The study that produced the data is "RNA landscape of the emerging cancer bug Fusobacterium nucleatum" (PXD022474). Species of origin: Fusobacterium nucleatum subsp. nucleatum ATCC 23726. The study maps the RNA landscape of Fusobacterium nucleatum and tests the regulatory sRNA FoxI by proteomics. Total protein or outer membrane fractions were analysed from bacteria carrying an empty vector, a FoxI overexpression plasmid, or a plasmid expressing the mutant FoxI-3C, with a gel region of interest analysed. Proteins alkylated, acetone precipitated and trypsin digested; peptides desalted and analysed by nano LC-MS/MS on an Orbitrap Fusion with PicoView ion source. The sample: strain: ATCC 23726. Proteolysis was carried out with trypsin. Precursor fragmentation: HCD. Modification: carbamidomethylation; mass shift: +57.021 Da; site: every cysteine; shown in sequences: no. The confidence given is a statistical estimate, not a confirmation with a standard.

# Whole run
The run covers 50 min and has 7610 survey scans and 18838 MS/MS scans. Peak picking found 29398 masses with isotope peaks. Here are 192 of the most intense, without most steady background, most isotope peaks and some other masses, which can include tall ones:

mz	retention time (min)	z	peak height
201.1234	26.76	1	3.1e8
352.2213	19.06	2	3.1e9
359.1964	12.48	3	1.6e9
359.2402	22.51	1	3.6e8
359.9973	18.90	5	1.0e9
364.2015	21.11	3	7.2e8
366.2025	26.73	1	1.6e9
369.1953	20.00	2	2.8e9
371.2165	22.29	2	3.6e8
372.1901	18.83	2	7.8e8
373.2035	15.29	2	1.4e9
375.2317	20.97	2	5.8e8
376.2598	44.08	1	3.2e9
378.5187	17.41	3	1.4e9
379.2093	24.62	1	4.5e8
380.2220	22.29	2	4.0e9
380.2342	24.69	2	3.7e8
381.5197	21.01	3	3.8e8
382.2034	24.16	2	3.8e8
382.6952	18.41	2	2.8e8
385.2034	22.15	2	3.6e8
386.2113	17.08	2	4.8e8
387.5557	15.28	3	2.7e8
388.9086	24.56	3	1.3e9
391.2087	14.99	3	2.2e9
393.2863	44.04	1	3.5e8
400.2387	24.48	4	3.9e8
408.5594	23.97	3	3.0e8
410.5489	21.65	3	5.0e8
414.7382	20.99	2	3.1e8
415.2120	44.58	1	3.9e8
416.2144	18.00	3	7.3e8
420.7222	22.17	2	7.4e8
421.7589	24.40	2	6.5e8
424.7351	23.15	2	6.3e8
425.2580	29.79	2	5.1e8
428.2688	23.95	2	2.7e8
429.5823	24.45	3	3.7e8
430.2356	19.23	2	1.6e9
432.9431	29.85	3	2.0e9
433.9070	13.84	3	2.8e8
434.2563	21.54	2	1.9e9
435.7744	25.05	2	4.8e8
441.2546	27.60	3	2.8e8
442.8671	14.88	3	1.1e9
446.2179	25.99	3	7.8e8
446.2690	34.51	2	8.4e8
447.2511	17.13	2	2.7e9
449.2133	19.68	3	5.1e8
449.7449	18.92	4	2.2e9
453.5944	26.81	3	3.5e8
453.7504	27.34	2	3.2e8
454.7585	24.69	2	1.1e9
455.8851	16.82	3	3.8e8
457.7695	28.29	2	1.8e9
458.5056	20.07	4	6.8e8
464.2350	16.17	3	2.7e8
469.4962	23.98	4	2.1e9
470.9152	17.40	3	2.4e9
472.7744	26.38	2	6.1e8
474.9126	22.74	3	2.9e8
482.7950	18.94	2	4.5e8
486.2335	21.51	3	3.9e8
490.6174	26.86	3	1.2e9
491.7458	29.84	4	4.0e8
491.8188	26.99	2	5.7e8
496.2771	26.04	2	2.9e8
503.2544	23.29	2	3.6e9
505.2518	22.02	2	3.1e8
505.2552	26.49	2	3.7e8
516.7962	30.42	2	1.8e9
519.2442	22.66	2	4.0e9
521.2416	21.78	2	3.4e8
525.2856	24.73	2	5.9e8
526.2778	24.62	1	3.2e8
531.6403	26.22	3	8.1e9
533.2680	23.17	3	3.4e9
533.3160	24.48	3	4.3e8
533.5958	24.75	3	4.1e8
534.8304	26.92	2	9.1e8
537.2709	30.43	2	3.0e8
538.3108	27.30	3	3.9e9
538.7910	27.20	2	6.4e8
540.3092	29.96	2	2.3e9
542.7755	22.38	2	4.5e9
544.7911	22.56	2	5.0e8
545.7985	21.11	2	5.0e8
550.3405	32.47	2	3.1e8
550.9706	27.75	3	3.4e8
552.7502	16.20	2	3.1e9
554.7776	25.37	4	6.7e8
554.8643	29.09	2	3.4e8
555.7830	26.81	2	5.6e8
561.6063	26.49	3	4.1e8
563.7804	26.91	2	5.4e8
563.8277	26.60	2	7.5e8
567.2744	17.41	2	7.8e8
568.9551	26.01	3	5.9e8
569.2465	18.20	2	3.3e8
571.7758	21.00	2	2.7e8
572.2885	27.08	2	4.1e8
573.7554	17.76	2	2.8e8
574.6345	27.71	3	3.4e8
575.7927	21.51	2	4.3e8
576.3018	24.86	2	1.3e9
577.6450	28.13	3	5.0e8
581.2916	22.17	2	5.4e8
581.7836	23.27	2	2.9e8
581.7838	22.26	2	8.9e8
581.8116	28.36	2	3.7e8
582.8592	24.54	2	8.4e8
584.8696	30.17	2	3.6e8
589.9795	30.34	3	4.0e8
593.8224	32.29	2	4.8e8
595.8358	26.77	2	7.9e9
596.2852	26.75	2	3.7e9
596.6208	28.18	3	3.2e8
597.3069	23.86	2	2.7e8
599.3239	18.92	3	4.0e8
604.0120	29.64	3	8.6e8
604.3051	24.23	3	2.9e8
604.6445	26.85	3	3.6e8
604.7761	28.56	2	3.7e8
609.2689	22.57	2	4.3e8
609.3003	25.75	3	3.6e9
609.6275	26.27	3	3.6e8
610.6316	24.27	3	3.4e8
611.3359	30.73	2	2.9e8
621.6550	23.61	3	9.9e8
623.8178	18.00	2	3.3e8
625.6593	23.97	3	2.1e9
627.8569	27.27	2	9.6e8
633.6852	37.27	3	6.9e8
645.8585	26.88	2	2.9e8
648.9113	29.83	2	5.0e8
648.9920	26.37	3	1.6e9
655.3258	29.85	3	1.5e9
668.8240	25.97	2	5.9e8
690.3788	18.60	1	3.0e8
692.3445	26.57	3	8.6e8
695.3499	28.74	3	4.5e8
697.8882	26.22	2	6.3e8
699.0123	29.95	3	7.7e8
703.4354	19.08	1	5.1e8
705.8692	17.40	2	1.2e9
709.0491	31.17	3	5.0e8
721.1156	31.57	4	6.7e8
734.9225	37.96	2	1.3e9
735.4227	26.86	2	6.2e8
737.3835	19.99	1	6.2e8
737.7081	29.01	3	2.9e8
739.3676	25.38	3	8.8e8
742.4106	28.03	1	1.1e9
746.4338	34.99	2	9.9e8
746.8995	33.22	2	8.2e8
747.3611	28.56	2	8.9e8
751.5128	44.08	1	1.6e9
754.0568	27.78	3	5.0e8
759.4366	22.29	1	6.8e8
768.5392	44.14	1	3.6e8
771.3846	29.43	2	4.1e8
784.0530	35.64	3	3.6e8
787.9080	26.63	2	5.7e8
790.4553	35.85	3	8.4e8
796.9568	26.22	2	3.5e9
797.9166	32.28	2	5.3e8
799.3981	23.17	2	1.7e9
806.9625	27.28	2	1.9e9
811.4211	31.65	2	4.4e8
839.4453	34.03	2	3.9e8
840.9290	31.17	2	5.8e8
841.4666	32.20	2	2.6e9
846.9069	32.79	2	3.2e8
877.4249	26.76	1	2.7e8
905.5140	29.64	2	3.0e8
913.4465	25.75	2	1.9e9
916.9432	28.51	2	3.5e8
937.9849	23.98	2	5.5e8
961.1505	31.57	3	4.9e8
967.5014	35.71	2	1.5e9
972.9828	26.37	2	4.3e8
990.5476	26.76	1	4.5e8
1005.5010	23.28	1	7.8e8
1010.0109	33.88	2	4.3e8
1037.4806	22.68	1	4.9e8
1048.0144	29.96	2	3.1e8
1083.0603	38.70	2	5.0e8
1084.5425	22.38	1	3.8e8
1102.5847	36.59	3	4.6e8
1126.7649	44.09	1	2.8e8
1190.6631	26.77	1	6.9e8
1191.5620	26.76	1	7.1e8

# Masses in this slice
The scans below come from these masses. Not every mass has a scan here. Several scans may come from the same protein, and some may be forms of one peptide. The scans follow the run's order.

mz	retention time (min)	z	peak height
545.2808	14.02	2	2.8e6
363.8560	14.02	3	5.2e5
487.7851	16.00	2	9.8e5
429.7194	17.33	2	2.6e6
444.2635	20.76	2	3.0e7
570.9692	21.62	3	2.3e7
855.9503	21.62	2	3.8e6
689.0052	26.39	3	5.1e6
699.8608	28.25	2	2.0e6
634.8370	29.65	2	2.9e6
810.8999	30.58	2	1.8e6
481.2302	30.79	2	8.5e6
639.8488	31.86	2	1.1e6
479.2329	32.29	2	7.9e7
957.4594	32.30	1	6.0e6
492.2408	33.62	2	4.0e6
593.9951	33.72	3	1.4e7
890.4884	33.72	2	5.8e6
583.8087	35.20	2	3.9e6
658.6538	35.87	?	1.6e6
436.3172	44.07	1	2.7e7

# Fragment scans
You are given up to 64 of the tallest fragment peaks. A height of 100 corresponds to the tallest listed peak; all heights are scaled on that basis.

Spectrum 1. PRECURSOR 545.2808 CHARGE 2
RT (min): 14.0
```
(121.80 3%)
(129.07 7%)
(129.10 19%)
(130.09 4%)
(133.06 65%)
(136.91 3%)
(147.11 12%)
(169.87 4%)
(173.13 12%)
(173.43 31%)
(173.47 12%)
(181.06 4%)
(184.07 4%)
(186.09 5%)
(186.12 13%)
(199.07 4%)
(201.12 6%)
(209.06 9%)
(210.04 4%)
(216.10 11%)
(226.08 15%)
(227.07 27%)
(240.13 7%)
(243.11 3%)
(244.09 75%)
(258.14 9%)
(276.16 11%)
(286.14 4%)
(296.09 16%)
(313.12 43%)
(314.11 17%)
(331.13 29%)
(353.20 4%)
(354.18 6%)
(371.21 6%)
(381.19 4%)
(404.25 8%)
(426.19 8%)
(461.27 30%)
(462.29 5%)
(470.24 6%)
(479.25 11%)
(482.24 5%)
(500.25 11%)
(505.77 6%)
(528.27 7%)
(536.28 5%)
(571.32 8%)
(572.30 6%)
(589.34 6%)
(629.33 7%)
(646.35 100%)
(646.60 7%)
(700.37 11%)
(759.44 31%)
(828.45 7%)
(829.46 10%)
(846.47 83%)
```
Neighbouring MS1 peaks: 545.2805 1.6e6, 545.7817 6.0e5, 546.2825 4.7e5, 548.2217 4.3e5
Fragment annotation: 147.11 (y_1), 276.16 (y_2), 404.25 (y_3), 461.27 (y_4), 646.35 (y_6), 759.44 (y_7), 846.47 (y_8), 244.09 (b_2), 331.13 (b_3), 129.10 (y_1-H2O), 130.09 (y_1-NH3), 258.14 (y_2-H2O), 571.32 (y_5-H2O), 572.30 (y_5-NH3), 629.33 (y_6-NH3), 479.25 (y_9-NH3++), 226.08 (b_2-H2O), 227.07 (b_2-NH3), 313.12 (b_3-H2O), 216.10 (a_2), 536.28 (parent-H2O++), 173.13 (int. SI-CO), 186.09 (int. GQ), 186.12 (int. GK), 201.12 (int. SI), 243.11 (int. GQG)
Proposed peptides:
* DQSIGQGKEK: confident, 99%

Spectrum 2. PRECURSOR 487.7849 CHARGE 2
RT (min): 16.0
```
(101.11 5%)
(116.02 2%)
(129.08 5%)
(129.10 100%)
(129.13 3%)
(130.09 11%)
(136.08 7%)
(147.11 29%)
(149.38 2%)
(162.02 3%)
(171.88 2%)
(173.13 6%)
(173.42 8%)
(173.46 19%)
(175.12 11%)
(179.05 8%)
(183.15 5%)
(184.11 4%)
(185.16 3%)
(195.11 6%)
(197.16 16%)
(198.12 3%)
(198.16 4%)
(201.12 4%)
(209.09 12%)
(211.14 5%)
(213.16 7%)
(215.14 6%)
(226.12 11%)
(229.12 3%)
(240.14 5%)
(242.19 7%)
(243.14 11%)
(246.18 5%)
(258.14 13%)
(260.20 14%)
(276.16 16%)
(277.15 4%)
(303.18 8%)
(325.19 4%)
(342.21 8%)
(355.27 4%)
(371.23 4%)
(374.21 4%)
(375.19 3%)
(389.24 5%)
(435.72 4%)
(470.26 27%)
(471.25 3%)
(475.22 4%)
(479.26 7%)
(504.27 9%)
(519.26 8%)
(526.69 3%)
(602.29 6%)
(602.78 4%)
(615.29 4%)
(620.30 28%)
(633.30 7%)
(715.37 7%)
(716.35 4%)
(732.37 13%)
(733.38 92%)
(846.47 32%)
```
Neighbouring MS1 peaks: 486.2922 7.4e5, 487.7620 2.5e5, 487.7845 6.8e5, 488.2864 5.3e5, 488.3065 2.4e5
Fragment annotation: 175.12 (y_1), 620.30 (y_5), 733.38 (y_6), 846.47 (y_7), 242.19 (b_2), 355.27 (b_3), 602.29 (y_5-H2O), 716.35 (y_6-NH3), 101.11 (a_1)
Proposed peptides:
* KILTQSER: probable, 90%

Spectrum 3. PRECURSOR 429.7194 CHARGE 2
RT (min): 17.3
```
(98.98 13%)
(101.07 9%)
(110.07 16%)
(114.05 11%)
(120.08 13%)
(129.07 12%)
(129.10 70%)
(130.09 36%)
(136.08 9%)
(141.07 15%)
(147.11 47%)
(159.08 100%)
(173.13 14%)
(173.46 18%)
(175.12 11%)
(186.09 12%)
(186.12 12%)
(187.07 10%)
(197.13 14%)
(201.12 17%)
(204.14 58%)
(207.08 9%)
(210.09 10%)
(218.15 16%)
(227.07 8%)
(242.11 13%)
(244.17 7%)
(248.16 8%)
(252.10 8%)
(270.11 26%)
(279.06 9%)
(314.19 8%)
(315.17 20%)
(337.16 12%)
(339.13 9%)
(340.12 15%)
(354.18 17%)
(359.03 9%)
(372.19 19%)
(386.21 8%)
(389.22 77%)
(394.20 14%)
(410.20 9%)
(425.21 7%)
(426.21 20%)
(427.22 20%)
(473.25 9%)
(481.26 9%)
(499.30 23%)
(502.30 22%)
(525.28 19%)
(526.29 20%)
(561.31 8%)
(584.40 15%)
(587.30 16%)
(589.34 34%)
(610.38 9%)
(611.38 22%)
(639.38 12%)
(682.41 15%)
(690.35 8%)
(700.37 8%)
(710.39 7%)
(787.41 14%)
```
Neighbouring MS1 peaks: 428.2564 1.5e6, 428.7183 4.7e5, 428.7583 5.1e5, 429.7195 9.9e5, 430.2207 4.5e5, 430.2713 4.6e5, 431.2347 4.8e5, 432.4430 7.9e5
Fragment annotation: 147.11 (y_1), 204.14 (y_2), 389.22 (y_4), 502.30 (y_5), 589.34 (y_6), 270.11 (b_2), 129.10 (y_1-H2O), 130.09 (y_1-NH3), 186.12 (y_2-H2O), 314.19 (y_3-H2O), 315.17 (y_3-NH3), 372.19 (y_4-NH3), 700.37 (y_7-NH3), 252.10 (b_2-H2O), 339.13 (b_3-H2O), 340.12 (b_3-NH3), 114.05 (a_1), 242.11 (a_2), 101.07 (imm(Q))
Proposed peptides:
* [Delta:H(2)C(2)]-DQSIGQGK: probable, 90%

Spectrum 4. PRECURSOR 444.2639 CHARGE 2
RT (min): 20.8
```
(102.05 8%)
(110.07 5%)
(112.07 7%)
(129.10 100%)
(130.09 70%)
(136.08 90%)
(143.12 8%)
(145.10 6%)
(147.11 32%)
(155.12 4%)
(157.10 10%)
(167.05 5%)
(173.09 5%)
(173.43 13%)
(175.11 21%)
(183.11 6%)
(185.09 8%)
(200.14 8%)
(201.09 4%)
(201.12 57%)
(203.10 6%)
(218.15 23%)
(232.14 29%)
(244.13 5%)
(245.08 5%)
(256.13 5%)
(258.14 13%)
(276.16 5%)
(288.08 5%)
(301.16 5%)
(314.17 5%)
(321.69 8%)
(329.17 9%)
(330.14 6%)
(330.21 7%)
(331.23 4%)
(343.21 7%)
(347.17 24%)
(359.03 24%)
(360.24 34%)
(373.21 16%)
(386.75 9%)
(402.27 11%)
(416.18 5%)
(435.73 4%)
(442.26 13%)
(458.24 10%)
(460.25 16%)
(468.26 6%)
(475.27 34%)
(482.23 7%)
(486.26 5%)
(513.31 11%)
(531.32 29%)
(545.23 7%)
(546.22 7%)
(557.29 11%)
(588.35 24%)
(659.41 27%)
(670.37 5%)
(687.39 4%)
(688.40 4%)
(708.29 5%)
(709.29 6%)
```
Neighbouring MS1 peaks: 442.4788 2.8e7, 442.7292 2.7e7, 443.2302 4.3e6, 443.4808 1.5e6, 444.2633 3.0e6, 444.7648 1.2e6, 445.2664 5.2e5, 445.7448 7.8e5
Fragment annotation: 147.11 (y_1), 218.15 (y_2), 331.23 (y_3), 402.27 (y_4), 531.32 (y_5), 659.41 (y_6), 330.21 (y_6++), 386.75 (y_7++), 486.26 (b_4), 557.29 (b_5), 670.37 (b_6), 129.10 (y_1-H2O), 130.09 (y_1-NH3), 200.14 (y_2-H2O), 513.31 (y_5-H2O), 321.69 (y_6-NH3++), 201.12 (a_2), 314.17 (int. EAI), 102.05 (imm(E))
Proposed peptides:
* DLKEAIAK: confident, 99%

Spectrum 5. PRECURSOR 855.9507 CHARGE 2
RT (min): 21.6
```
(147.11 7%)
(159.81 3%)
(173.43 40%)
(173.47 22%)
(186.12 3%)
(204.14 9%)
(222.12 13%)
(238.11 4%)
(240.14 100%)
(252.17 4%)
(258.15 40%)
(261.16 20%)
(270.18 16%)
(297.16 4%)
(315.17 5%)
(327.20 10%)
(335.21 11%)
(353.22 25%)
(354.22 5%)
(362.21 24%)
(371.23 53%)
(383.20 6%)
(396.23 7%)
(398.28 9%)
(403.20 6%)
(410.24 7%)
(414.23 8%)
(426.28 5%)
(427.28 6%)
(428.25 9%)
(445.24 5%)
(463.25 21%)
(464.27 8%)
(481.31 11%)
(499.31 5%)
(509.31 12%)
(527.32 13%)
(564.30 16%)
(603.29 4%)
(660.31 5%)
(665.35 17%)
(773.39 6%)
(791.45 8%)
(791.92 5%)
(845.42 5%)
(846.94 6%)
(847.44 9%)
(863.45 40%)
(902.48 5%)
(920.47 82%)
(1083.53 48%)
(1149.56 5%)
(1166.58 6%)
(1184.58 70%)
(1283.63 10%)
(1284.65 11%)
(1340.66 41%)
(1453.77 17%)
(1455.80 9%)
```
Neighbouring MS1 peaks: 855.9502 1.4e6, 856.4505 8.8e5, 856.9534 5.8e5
Fragment annotation: 147.11 (y_1), 204.14 (y_2), 261.16 (y_3), 362.21 (y_4), 463.25 (y_5), 564.30 (y_6), 665.35 (y_7), 863.45 (y_9), 920.47 (y_10), 1083.53 (y_11), 1184.58 (y_12), 1283.63 (y_13), 1340.66 (y_14), 1453.77 (y_15), 258.15 (b_2), 371.23 (b_3), 428.25 (b_4), 527.32 (b_5), 186.12 (y_2-H2O), 445.24 (y_5-H2O), 902.48 (y_10-H2O), 1166.58 (y_12-H2O), 240.14 (b_2-H2O), 353.22 (b_3-H2O), 410.24 (b_4-H2O), 509.31 (b_5-H2O), 846.94 (parent-H2O++), 847.44 (parent-NH3++), 270.18 (int. IGV), 398.28 (int. KIGV)
Proposed peptides:
* EKIGVTYGPTTTTTGGK: confident, 99%

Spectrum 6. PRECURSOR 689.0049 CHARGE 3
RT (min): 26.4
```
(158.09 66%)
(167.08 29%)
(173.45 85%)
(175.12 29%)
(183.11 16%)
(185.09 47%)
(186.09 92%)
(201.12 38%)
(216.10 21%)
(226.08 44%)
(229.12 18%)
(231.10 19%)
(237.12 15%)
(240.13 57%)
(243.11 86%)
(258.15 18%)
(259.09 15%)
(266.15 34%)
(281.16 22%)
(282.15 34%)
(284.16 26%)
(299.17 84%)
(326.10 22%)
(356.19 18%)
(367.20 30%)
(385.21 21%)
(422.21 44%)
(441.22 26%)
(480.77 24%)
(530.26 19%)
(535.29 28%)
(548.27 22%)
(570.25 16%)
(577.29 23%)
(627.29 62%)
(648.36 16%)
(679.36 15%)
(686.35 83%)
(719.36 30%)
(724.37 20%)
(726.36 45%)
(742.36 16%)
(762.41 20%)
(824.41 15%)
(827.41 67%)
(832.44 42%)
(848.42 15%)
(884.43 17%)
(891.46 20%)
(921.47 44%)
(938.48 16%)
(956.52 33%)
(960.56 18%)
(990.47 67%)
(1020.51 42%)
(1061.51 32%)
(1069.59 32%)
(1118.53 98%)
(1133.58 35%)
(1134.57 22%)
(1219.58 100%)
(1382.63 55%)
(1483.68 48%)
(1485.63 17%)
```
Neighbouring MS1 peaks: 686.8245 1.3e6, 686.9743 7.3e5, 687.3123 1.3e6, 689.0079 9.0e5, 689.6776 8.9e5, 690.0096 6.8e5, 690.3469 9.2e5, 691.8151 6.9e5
Fragment annotation: 175.12 (y_1), 441.22 (y_3), 627.29 (y_5), 726.36 (y_6), 827.41 (y_7), 990.47 (y_8), 1061.51 (y_9), 1118.53 (y_10), 1219.58 (y_11), 1382.63 (y_12), 1483.68 (y_13), 742.36 (y_13++), 186.09 (b_2), 299.17 (b_3), 281.16 (b_3-H2O), 282.15 (b_3-NH3), 158.09 (a_2), 167.08 (int. PS-H2O), 183.11 (int. VT-H2O), 185.09 (int. PS), 201.12 (int. VT), 240.13 (int. TVG-H2O), 258.15 (int. TVG), 266.15 (int. PSV-H2O), 284.16 (int. PSV), 548.27 (int. PSVTY)
Proposed peptides:
* NALPSVTYTGAYTVGEHER: confident, 99%

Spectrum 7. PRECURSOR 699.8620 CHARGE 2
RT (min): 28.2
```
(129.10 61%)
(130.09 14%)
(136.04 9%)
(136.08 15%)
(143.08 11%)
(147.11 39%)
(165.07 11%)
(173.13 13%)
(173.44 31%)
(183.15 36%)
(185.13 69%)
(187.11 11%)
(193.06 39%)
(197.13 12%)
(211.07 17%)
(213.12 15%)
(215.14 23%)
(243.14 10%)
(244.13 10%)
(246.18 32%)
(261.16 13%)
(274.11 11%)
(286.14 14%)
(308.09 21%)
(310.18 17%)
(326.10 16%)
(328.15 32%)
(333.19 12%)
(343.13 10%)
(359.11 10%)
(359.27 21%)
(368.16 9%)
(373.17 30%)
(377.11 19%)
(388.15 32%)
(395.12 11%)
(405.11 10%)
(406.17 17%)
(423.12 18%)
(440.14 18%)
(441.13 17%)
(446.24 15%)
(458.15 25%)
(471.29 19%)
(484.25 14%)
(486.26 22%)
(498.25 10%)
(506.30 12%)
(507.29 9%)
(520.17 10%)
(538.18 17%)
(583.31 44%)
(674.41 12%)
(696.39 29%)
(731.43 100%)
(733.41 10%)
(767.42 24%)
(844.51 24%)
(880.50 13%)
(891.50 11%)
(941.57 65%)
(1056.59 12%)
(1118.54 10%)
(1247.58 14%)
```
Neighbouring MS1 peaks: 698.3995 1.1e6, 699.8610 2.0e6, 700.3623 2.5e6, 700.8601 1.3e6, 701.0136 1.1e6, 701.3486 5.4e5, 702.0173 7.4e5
Fragment annotation: no ion series assigned
Proposed peptides: unassigned

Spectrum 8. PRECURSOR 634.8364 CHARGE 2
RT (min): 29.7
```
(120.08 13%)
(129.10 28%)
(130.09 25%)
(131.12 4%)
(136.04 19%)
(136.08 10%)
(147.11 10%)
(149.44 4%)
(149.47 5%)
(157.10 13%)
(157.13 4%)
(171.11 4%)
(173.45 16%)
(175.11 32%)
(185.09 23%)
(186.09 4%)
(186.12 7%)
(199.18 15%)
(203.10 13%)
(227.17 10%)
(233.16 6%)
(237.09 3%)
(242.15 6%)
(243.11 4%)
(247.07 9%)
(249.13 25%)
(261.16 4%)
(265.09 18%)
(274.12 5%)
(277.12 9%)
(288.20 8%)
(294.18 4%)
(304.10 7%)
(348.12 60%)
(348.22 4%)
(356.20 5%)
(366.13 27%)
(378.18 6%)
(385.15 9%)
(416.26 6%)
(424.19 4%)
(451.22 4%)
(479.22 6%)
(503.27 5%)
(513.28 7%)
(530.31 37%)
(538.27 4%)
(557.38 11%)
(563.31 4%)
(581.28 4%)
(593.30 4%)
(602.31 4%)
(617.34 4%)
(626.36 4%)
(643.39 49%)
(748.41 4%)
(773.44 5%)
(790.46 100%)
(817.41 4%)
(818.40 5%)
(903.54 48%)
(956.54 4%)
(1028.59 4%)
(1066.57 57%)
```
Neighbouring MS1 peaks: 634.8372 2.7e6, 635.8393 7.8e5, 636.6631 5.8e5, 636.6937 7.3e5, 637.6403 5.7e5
Fragment annotation: 288.20 (y_2), 416.26 (y_3), 530.31 (y_4), 643.39 (y_5), 790.46 (y_6), 903.54 (y_7), 1066.57 (y_8), 203.10 (b_2), 366.13 (b_3), 479.22 (b_4), 513.28 (y_4-NH3), 626.36 (y_5-NH3), 773.44 (y_6-NH3), 185.09 (b_2-H2O), 348.12 (b_3-H2O), 451.22 (a_4), 233.16 (int. IF-CO), 237.09 (int. TM[Dioxidation]-CO), 242.15 (int. QI), 243.11 (int. NQ), 247.07 (int. TM[Dioxidation]-H2O), 249.13 (int. M[Dioxidation]I-CO), 261.16 (int. IF), 265.09 (int. TM[Dioxidation]), 277.12 (int. M[Dioxidation]I), 424.19 (int. M[Dioxidation]IF), 503.27 (int. FINQ), 120.08 (imm(F))
Proposed peptides:
* TTM[Dioxidation]IFINQIR: probable, 90%

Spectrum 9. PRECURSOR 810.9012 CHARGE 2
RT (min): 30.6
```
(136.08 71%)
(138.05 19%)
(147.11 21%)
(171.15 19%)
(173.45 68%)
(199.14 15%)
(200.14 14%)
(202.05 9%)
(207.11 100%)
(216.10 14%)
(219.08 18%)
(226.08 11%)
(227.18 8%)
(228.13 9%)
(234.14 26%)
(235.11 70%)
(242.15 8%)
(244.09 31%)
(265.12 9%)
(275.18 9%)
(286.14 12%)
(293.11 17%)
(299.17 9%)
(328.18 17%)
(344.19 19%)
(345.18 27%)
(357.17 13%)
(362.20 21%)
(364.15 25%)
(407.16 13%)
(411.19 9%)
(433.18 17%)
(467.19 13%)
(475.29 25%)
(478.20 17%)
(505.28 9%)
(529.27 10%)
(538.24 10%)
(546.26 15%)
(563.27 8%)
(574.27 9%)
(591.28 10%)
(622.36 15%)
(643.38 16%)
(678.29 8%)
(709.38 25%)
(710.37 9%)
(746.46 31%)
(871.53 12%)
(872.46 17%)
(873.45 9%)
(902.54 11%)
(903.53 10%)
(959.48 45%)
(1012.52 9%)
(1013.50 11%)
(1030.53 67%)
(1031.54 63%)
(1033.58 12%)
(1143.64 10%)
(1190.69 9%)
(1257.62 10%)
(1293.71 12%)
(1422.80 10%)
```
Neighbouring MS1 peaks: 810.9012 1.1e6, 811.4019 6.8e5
Fragment annotation: 147.11 (y_1), 234.14 (y_2), 362.20 (y_3), 475.29 (y_4), 622.36 (y_5), 709.38 (y_6), 872.46 (y_7), 959.48 (y_8), 1030.53 (y_9), 235.11 (b_2), 364.15 (b_3), 478.20 (b_4), 591.28 (b_5), 344.19 (y_3-H2O), 345.18 (y_3-NH3), 1012.52 (y_9-H2O), 1013.50 (y_9-NH3), 207.11 (a_2), 200.14 (int. NI-CO), 216.10 (int. QS), 226.08 (int. EN-H2O), 228.13 (int. NI), 244.09 (int. EN), 265.12 (int. YE-CO), 293.11 (int. YE), 299.17 (int. NIA), 407.16 (int. YEN), 136.08 (imm(Y))
Proposed peptides:
* AYENIASYSFLQSK: confident, 99%

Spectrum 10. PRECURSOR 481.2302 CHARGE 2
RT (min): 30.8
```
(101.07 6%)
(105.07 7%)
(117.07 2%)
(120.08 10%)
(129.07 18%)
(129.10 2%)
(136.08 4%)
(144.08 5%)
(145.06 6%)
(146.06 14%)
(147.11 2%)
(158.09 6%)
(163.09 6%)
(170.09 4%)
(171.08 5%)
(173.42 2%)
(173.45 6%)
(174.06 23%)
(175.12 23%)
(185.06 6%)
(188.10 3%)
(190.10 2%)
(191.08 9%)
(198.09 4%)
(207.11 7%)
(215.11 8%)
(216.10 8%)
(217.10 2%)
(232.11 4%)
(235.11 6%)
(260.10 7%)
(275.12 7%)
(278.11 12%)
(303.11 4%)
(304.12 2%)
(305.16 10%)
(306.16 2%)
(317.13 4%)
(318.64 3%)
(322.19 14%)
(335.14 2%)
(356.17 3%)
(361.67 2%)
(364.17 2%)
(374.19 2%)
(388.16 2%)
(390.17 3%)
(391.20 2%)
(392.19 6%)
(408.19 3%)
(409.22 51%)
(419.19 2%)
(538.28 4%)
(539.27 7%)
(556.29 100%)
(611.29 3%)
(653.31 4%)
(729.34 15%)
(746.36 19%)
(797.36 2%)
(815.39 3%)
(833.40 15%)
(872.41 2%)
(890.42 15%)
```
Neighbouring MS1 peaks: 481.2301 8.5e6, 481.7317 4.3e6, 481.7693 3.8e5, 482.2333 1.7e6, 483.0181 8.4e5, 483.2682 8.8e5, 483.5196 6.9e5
Fragment annotation: 175.12 (y_1), 322.19 (y_2), 409.22 (y_3), 556.29 (y_4), 746.36 (y_5), 833.40 (y_6), 890.42 (y_7), 129.07 (b_2), 216.10 (b_3), 158.09 (y_1-NH3), 305.16 (y_2-NH3), 392.19 (y_3-NH3), 538.28 (y_4-H2O), 539.27 (y_4-NH3), 729.34 (y_5-NH3), 815.39 (y_6-H2O), 408.19 (y_6-H2O++), 872.41 (y_7-H2O), 198.09 (b_3-H2O), 388.16 (b_4-H2O), 101.07 (a_2), 188.10 (a_3), 117.07 (int. GS-CO), 145.06 (int. GS), 207.11 (int. FS-CO), 217.10 (int. FS-H2O), 235.11 (int. FS), 260.10 (int. SW[Trp->Kynurenin]-H2O), 278.11 (int. SW[Trp->Kynurenin]), 120.08 (imm(F))
Proposed peptides:
* AGSW[Trp->Kynurenin]FSFR: probable, 90%

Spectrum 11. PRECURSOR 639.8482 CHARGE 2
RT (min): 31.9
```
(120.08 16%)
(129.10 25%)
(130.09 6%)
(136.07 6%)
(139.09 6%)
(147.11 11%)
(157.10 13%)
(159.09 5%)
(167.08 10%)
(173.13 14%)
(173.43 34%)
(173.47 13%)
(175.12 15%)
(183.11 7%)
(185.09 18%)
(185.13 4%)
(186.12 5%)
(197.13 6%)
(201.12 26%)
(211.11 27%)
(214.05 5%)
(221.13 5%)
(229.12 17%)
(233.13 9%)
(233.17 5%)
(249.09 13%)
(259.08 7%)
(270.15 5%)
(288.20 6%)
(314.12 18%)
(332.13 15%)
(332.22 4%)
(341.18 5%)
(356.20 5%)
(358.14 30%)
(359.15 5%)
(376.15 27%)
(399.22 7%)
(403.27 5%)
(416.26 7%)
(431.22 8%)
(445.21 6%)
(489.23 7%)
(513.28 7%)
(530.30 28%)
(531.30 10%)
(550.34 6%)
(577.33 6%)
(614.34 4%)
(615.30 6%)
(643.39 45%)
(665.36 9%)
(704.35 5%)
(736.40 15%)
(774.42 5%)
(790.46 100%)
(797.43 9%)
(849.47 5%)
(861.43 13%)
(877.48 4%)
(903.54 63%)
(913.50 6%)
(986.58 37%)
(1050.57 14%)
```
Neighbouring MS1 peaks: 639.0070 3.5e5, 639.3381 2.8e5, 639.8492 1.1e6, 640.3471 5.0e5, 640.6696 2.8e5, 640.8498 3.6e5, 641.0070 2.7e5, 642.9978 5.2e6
Relative to scan 8, the neutral mass is about 10.02 Da heavier. Shared peaks include that scan's y_2, y_3, y_4, y_5, y_6 and y_7. Shifted by that mass: scan 8's b_3 to 376.15.
Fragment annotation: 175.12 (y_1), 288.20 (y_2), 416.26 (y_3), 530.30 (y_4), 643.39 (y_5), 790.46 (y_6), 903.54 (y_7), 1050.57 (y_8), 229.12 (b_2), 376.15 (b_3), 489.23 (b_4), 513.28 (y_4-NH3), 986.58 (y_8-CH4SO), 211.11 (b_2-H2O), 358.14 (b_3-H2O), 201.12 (a_2), 249.09 (int. TM[Oxidation]), 120.08 (imm(F))
Proposed peptides:
* [Delta:H(2)C(2)]-TTM[Oxidation]IFINQIR: probable, 85%

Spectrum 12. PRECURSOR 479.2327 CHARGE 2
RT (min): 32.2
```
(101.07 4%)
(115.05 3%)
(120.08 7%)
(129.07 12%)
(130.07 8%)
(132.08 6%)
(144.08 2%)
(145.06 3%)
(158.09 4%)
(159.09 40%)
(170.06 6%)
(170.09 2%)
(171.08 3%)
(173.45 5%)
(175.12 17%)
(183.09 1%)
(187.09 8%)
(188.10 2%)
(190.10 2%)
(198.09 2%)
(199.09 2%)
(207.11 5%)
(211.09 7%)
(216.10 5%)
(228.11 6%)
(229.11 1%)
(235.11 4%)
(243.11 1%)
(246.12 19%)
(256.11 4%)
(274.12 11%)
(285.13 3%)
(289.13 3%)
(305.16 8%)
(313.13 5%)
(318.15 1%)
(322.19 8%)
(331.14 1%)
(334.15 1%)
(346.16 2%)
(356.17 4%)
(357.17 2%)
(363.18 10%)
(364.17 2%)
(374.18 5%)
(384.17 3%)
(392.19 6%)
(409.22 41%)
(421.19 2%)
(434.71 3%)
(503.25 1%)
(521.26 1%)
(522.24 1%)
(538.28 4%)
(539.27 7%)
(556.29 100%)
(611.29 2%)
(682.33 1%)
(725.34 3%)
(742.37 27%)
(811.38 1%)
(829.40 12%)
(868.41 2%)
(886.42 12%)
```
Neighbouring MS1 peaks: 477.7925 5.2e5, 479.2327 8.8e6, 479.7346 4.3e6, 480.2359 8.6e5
Against scan 10, the neutral mass is about 4.00 Da lighter. Shared peaks include that scan's b_2, b_3, y_1, y_2, y_3 and y_4. Shifted by that mass: scan 10's y_5 to 742.37, y_6 to 829.40, y_7 to 886.42.
Fragment annotation: 175.12 (y_1), 322.19 (y_2), 409.22 (y_3), 556.29 (y_4), 742.37 (y_5), 829.40 (y_6), 886.42 (y_7), 129.07 (b_2), 216.10 (b_3), 158.09 (y_1-NH3), 305.16 (y_2-NH3), 392.19 (y_3-NH3), 538.28 (y_4-H2O), 539.27 (y_4-NH3), 725.34 (y_5-NH3), 363.18 (y_5-NH3++), 811.38 (y_6-H2O), 868.41 (y_7-H2O), 434.71 (y_7-H2O++), 198.09 (b_3-H2O), 384.17 (b_4-H2O), 101.07 (a_2), 188.10 (a_3), 145.06 (int. GS), 207.11 (int. FS-CO), 235.11 (int. FS), 246.12 (int. SW-CO), 256.11 (int. SW-H2O), 274.12 (int. SW), 334.15 (int. WF), 421.19 (int. SWF), 120.08 (imm(F)), 159.09 (imm(W))
Proposed peptides:
* AGSWFSFR: confident, 99%

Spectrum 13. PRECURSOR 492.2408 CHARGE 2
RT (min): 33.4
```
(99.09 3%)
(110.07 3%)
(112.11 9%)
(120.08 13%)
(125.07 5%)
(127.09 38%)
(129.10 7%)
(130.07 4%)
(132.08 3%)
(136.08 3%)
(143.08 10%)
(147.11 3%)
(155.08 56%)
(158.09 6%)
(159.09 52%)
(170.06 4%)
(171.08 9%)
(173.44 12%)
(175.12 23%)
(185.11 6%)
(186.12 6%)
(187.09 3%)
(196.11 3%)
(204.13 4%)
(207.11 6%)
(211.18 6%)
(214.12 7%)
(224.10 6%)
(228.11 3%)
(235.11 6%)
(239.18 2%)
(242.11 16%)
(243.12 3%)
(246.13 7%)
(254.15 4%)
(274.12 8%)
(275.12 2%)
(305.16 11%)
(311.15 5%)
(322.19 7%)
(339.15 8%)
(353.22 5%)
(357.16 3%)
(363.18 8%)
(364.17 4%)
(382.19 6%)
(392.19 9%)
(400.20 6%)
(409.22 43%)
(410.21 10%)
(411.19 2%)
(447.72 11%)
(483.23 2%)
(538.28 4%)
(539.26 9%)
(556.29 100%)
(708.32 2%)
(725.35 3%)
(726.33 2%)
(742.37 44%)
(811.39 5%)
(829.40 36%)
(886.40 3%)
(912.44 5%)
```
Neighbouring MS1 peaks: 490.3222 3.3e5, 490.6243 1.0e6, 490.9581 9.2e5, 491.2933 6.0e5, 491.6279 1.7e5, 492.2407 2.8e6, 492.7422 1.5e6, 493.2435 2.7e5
Compared with scan 12, this peptide measures about 26.02 Da heavier. The peaks in common include scan 12's y_1, y_2, y_3, y_4, y_5 and y_6. Shifted by that mass: scan 12's b_2 to 155.08, b_3 to 242.11.
Fragment annotation: 175.12 (y_1), 322.19 (y_2), 409.22 (y_3), 556.29 (y_4), 742.37 (y_5), 829.40 (y_6), 155.08 (b_2), 242.11 (b_3), 158.09 (y_1-NH3), 305.16 (y_2-NH3), 392.19 (y_3-NH3), 538.28 (y_4-H2O), 539.26 (y_4-NH3), 725.35 (y_5-NH3), 363.18 (y_5-NH3++), 811.39 (y_6-H2O), 224.10 (b_3-H2O), 127.09 (a_2), 214.12 (a_3), 207.11 (int. FS-CO), 235.11 (int. FS), 246.13 (int. SW-CO), 274.12 (int. SW), 120.08 (imm(F)), 159.09 (imm(W))
Proposed peptides:
* [Delta:H(2)C(2)]-AGSWFSFR: likely, 75%

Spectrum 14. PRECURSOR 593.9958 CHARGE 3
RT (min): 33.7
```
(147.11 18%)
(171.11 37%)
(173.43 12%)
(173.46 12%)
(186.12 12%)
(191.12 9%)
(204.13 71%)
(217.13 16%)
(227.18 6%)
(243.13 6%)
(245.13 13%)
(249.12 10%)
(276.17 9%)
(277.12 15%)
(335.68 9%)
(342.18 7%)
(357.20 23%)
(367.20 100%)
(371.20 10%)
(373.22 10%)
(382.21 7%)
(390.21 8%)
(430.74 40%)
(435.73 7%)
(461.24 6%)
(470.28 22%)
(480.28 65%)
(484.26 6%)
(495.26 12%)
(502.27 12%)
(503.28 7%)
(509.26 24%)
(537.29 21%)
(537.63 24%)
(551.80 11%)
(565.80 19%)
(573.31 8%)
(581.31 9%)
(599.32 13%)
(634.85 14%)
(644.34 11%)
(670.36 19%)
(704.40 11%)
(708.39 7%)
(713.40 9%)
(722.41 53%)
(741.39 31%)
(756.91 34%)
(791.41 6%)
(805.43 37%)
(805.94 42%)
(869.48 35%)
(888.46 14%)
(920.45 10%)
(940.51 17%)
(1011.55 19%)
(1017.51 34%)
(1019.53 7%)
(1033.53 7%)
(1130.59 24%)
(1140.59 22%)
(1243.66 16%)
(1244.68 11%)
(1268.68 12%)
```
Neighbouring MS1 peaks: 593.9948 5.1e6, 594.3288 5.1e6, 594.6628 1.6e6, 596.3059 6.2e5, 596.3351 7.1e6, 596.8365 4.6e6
Fragment annotation: 147.11 (y_1), 204.13 (y_2), 367.20 (y_3), 480.28 (y_4), 722.41 (y_6), 869.48 (y_7), 940.51 (y_8), 1011.55 (y_9), 1140.59 (y_10), 1268.68 (y_11), 634.85 (y_11++), 708.39 (y_12++), 756.91 (y_13++), 805.43 (y_14++), 537.29 (y_14+++), 171.11 (b_2), 186.12 (y_2-H2O), 704.40 (y_6-H2O), 217.13 (int. PF-CO), 227.18 (int. IL), 243.13 (int. EI), 245.13 (int. PF), 249.12 (int. FE-CO), 276.17 (int. FK), 277.12 (int. FE), 342.18 (int. PPF), 373.22 (int. PFK), 461.24 (int. AFEI), 470.28 (int. PPFK), 502.27 (int. PFKE), 573.31 (int. PFKEA), 599.32 (int. PPFKE), 644.34 (int. PFKEAA), 670.36 (int. PPFKEA), 537.63 (y_14+++ iso1), 805.94 (y_14++ iso1)
Proposed peptides:
* VAPPFKEAAFEILYGK: confident, 99%

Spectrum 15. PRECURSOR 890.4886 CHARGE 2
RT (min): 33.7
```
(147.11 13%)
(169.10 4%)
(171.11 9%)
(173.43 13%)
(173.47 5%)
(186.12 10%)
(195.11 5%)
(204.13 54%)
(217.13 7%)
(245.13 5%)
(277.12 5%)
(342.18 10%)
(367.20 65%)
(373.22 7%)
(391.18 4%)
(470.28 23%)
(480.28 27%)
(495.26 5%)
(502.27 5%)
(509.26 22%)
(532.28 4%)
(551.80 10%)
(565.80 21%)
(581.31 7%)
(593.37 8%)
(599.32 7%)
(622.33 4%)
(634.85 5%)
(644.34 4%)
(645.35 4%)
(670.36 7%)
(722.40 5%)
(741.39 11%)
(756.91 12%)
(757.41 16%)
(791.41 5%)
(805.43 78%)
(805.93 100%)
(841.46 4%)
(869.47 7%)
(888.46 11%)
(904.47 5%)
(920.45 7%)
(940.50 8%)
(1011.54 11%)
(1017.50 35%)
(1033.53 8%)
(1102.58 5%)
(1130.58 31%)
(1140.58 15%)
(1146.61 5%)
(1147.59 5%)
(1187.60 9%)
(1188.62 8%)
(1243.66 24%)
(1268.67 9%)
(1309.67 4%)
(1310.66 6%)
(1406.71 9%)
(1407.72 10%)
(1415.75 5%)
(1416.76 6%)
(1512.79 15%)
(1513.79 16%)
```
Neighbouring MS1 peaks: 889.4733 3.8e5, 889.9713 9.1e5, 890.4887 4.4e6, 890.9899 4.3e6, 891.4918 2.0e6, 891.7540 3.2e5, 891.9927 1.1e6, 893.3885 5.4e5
The same neutral mass as scan 14, in a different charge state and at about the same time. The peaks in common include that scan's y_7, y_8, y_9, y_10, y_11, y_11++, y_13++ and y_14++.
Fragment annotation: 147.11 (y_1), 204.13 (y_2), 367.20 (y_3), 480.28 (y_4), 593.37 (y_5), 722.40 (y_6), 869.47 (y_7), 940.50 (y_8), 1011.54 (y_9), 1140.58 (y_10), 1268.67 (y_11), 634.85 (y_11++), 1415.75 (y_12), 1512.79 (y_13), 756.91 (y_13++), 805.43 (y_14++), 171.11 (b_2), 1187.60 (b_11), 186.12 (y_2-H2O), 169.10 (int. AP), 195.11 (int. PP), 217.13 (int. PF-CO), 245.13 (int. PF), 277.12 (int. FE), 373.22 (int. PFK), 470.28 (int. PPFK), 502.27 (int. PFKE), 599.32 (int. PPFKE), 644.34 (int. PFKEAA), 757.41 (y_13++ iso1), 805.93 (y_14++ iso1), 1416.76 (y_12 iso1), 1513.79 (y_13 iso1)
Proposed peptides:
* VAPPFKEAAFEILYGK: confident, 99%

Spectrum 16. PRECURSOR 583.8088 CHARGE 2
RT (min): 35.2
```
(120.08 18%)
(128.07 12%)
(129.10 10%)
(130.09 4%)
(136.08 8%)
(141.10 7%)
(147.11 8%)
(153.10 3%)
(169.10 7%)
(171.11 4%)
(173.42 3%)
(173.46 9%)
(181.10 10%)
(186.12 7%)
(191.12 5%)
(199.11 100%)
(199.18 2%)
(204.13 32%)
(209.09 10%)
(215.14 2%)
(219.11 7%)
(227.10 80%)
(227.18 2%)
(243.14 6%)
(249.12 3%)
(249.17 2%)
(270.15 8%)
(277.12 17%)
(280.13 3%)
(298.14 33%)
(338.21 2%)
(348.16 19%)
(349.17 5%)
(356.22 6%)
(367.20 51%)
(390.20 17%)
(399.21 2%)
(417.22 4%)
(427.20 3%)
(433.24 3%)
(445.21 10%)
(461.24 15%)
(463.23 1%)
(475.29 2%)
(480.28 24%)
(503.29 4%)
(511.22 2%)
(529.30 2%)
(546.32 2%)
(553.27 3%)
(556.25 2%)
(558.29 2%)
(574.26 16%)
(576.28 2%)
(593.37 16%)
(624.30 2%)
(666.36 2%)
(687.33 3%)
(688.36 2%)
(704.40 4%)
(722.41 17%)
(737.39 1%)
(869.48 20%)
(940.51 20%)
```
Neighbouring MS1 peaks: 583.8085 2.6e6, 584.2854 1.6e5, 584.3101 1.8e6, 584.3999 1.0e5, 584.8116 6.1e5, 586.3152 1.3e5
Compared with scan 15, the neutral mass is about 613.36 Da lighter. The peaks in common include that scan's y_1, y_2, y_3, y_4, y_5, y_6, y_7 and y_8.
Fragment annotation: 147.11 (y_1), 204.13 (y_2), 367.20 (y_3), 480.28 (y_4), 593.37 (y_5), 722.41 (y_6), 869.48 (y_7), 940.51 (y_8), 227.10 (b_2), 298.14 (b_3), 445.21 (b_4), 687.33 (b_6), 129.10 (y_1-H2O), 130.09 (y_1-NH3), 186.12 (y_2-H2O), 704.40 (y_6-H2O), 209.09 (b_2-H2O), 280.13 (b_3-H2O), 427.20 (b_4-H2O), 128.07 (a_1), 199.11 (a_2), 270.15 (a_3), 417.22 (a_4), 191.12 (int. AF-CO), 215.14 (int. EI-CO), 219.11 (int. AF), 243.14 (int. EI), 249.12 (int. FE-CO), 277.12 (int. FE), 348.16 (int. AFE), 356.22 (int. EIL), 390.20 (int. FEI), 461.24 (int. AFEI), 503.29 (int. FEIL), 120.08 (imm(F)), 136.08 (imm(Y))
Proposed peptides:
* [Delta:H(2)C(2)]-EAAFEILYGK: probable, 85%

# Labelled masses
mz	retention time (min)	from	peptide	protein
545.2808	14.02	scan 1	DQSIGQGKEK	recA
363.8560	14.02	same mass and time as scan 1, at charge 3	DQSIGQGKEK	recA
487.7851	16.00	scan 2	KILTQSER	tolC
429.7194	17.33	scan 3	[Delta:H(2)C(2)]-DQSIGQGK	recA
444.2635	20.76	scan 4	DLKEAIAK	recA
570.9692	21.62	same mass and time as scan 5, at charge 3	EKIGVTYGPTTTTTGGK	recA
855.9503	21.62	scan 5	EKIGVTYGPTTTTTGGK	recA
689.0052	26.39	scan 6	NALPSVTYTGAYTVGEHER	tolC
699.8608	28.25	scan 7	unknown	-
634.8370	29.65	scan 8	TTM[Dioxidation]IFINQIR	recA
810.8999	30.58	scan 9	AYENIASYSFLQSK	tolC
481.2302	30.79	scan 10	AGSW[Trp->Kynurenin]FSFR	recA
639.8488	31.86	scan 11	[Delta:H(2)C(2)]-TTM[Oxidation]IFINQIR	recA
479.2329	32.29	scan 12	AGSWFSFR	recA
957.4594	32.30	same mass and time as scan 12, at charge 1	AGSWFSFR	recA
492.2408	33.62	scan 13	[Delta:H(2)C(2)]-AGSWFSFR (uncertain)	recA, if the peptide is right
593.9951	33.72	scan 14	VAPPFKEAAFEILYGK	recA
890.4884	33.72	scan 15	VAPPFKEAAFEILYGK	recA
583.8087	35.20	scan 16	[Delta:H(2)C(2)]-EAAFEILYGK	recA
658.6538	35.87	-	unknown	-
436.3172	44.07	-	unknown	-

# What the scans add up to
- Scans 1, 3, 4, 5, 8, 10, 11, 12, 14, 15 and 16: 8 peptides of Protein RecA (recA, Q8RFY0). These scans cover residues 201-227, 265-280, 301-318 and 336-343 of its 378 residues. Scan 13 may belong here too.
- Scans 2, 6 and 9: 3 peptides of Outer membrane efflux protein (tolC, D5REV9). These scans cover residues 56-82 and 116-129 of its 423 residues.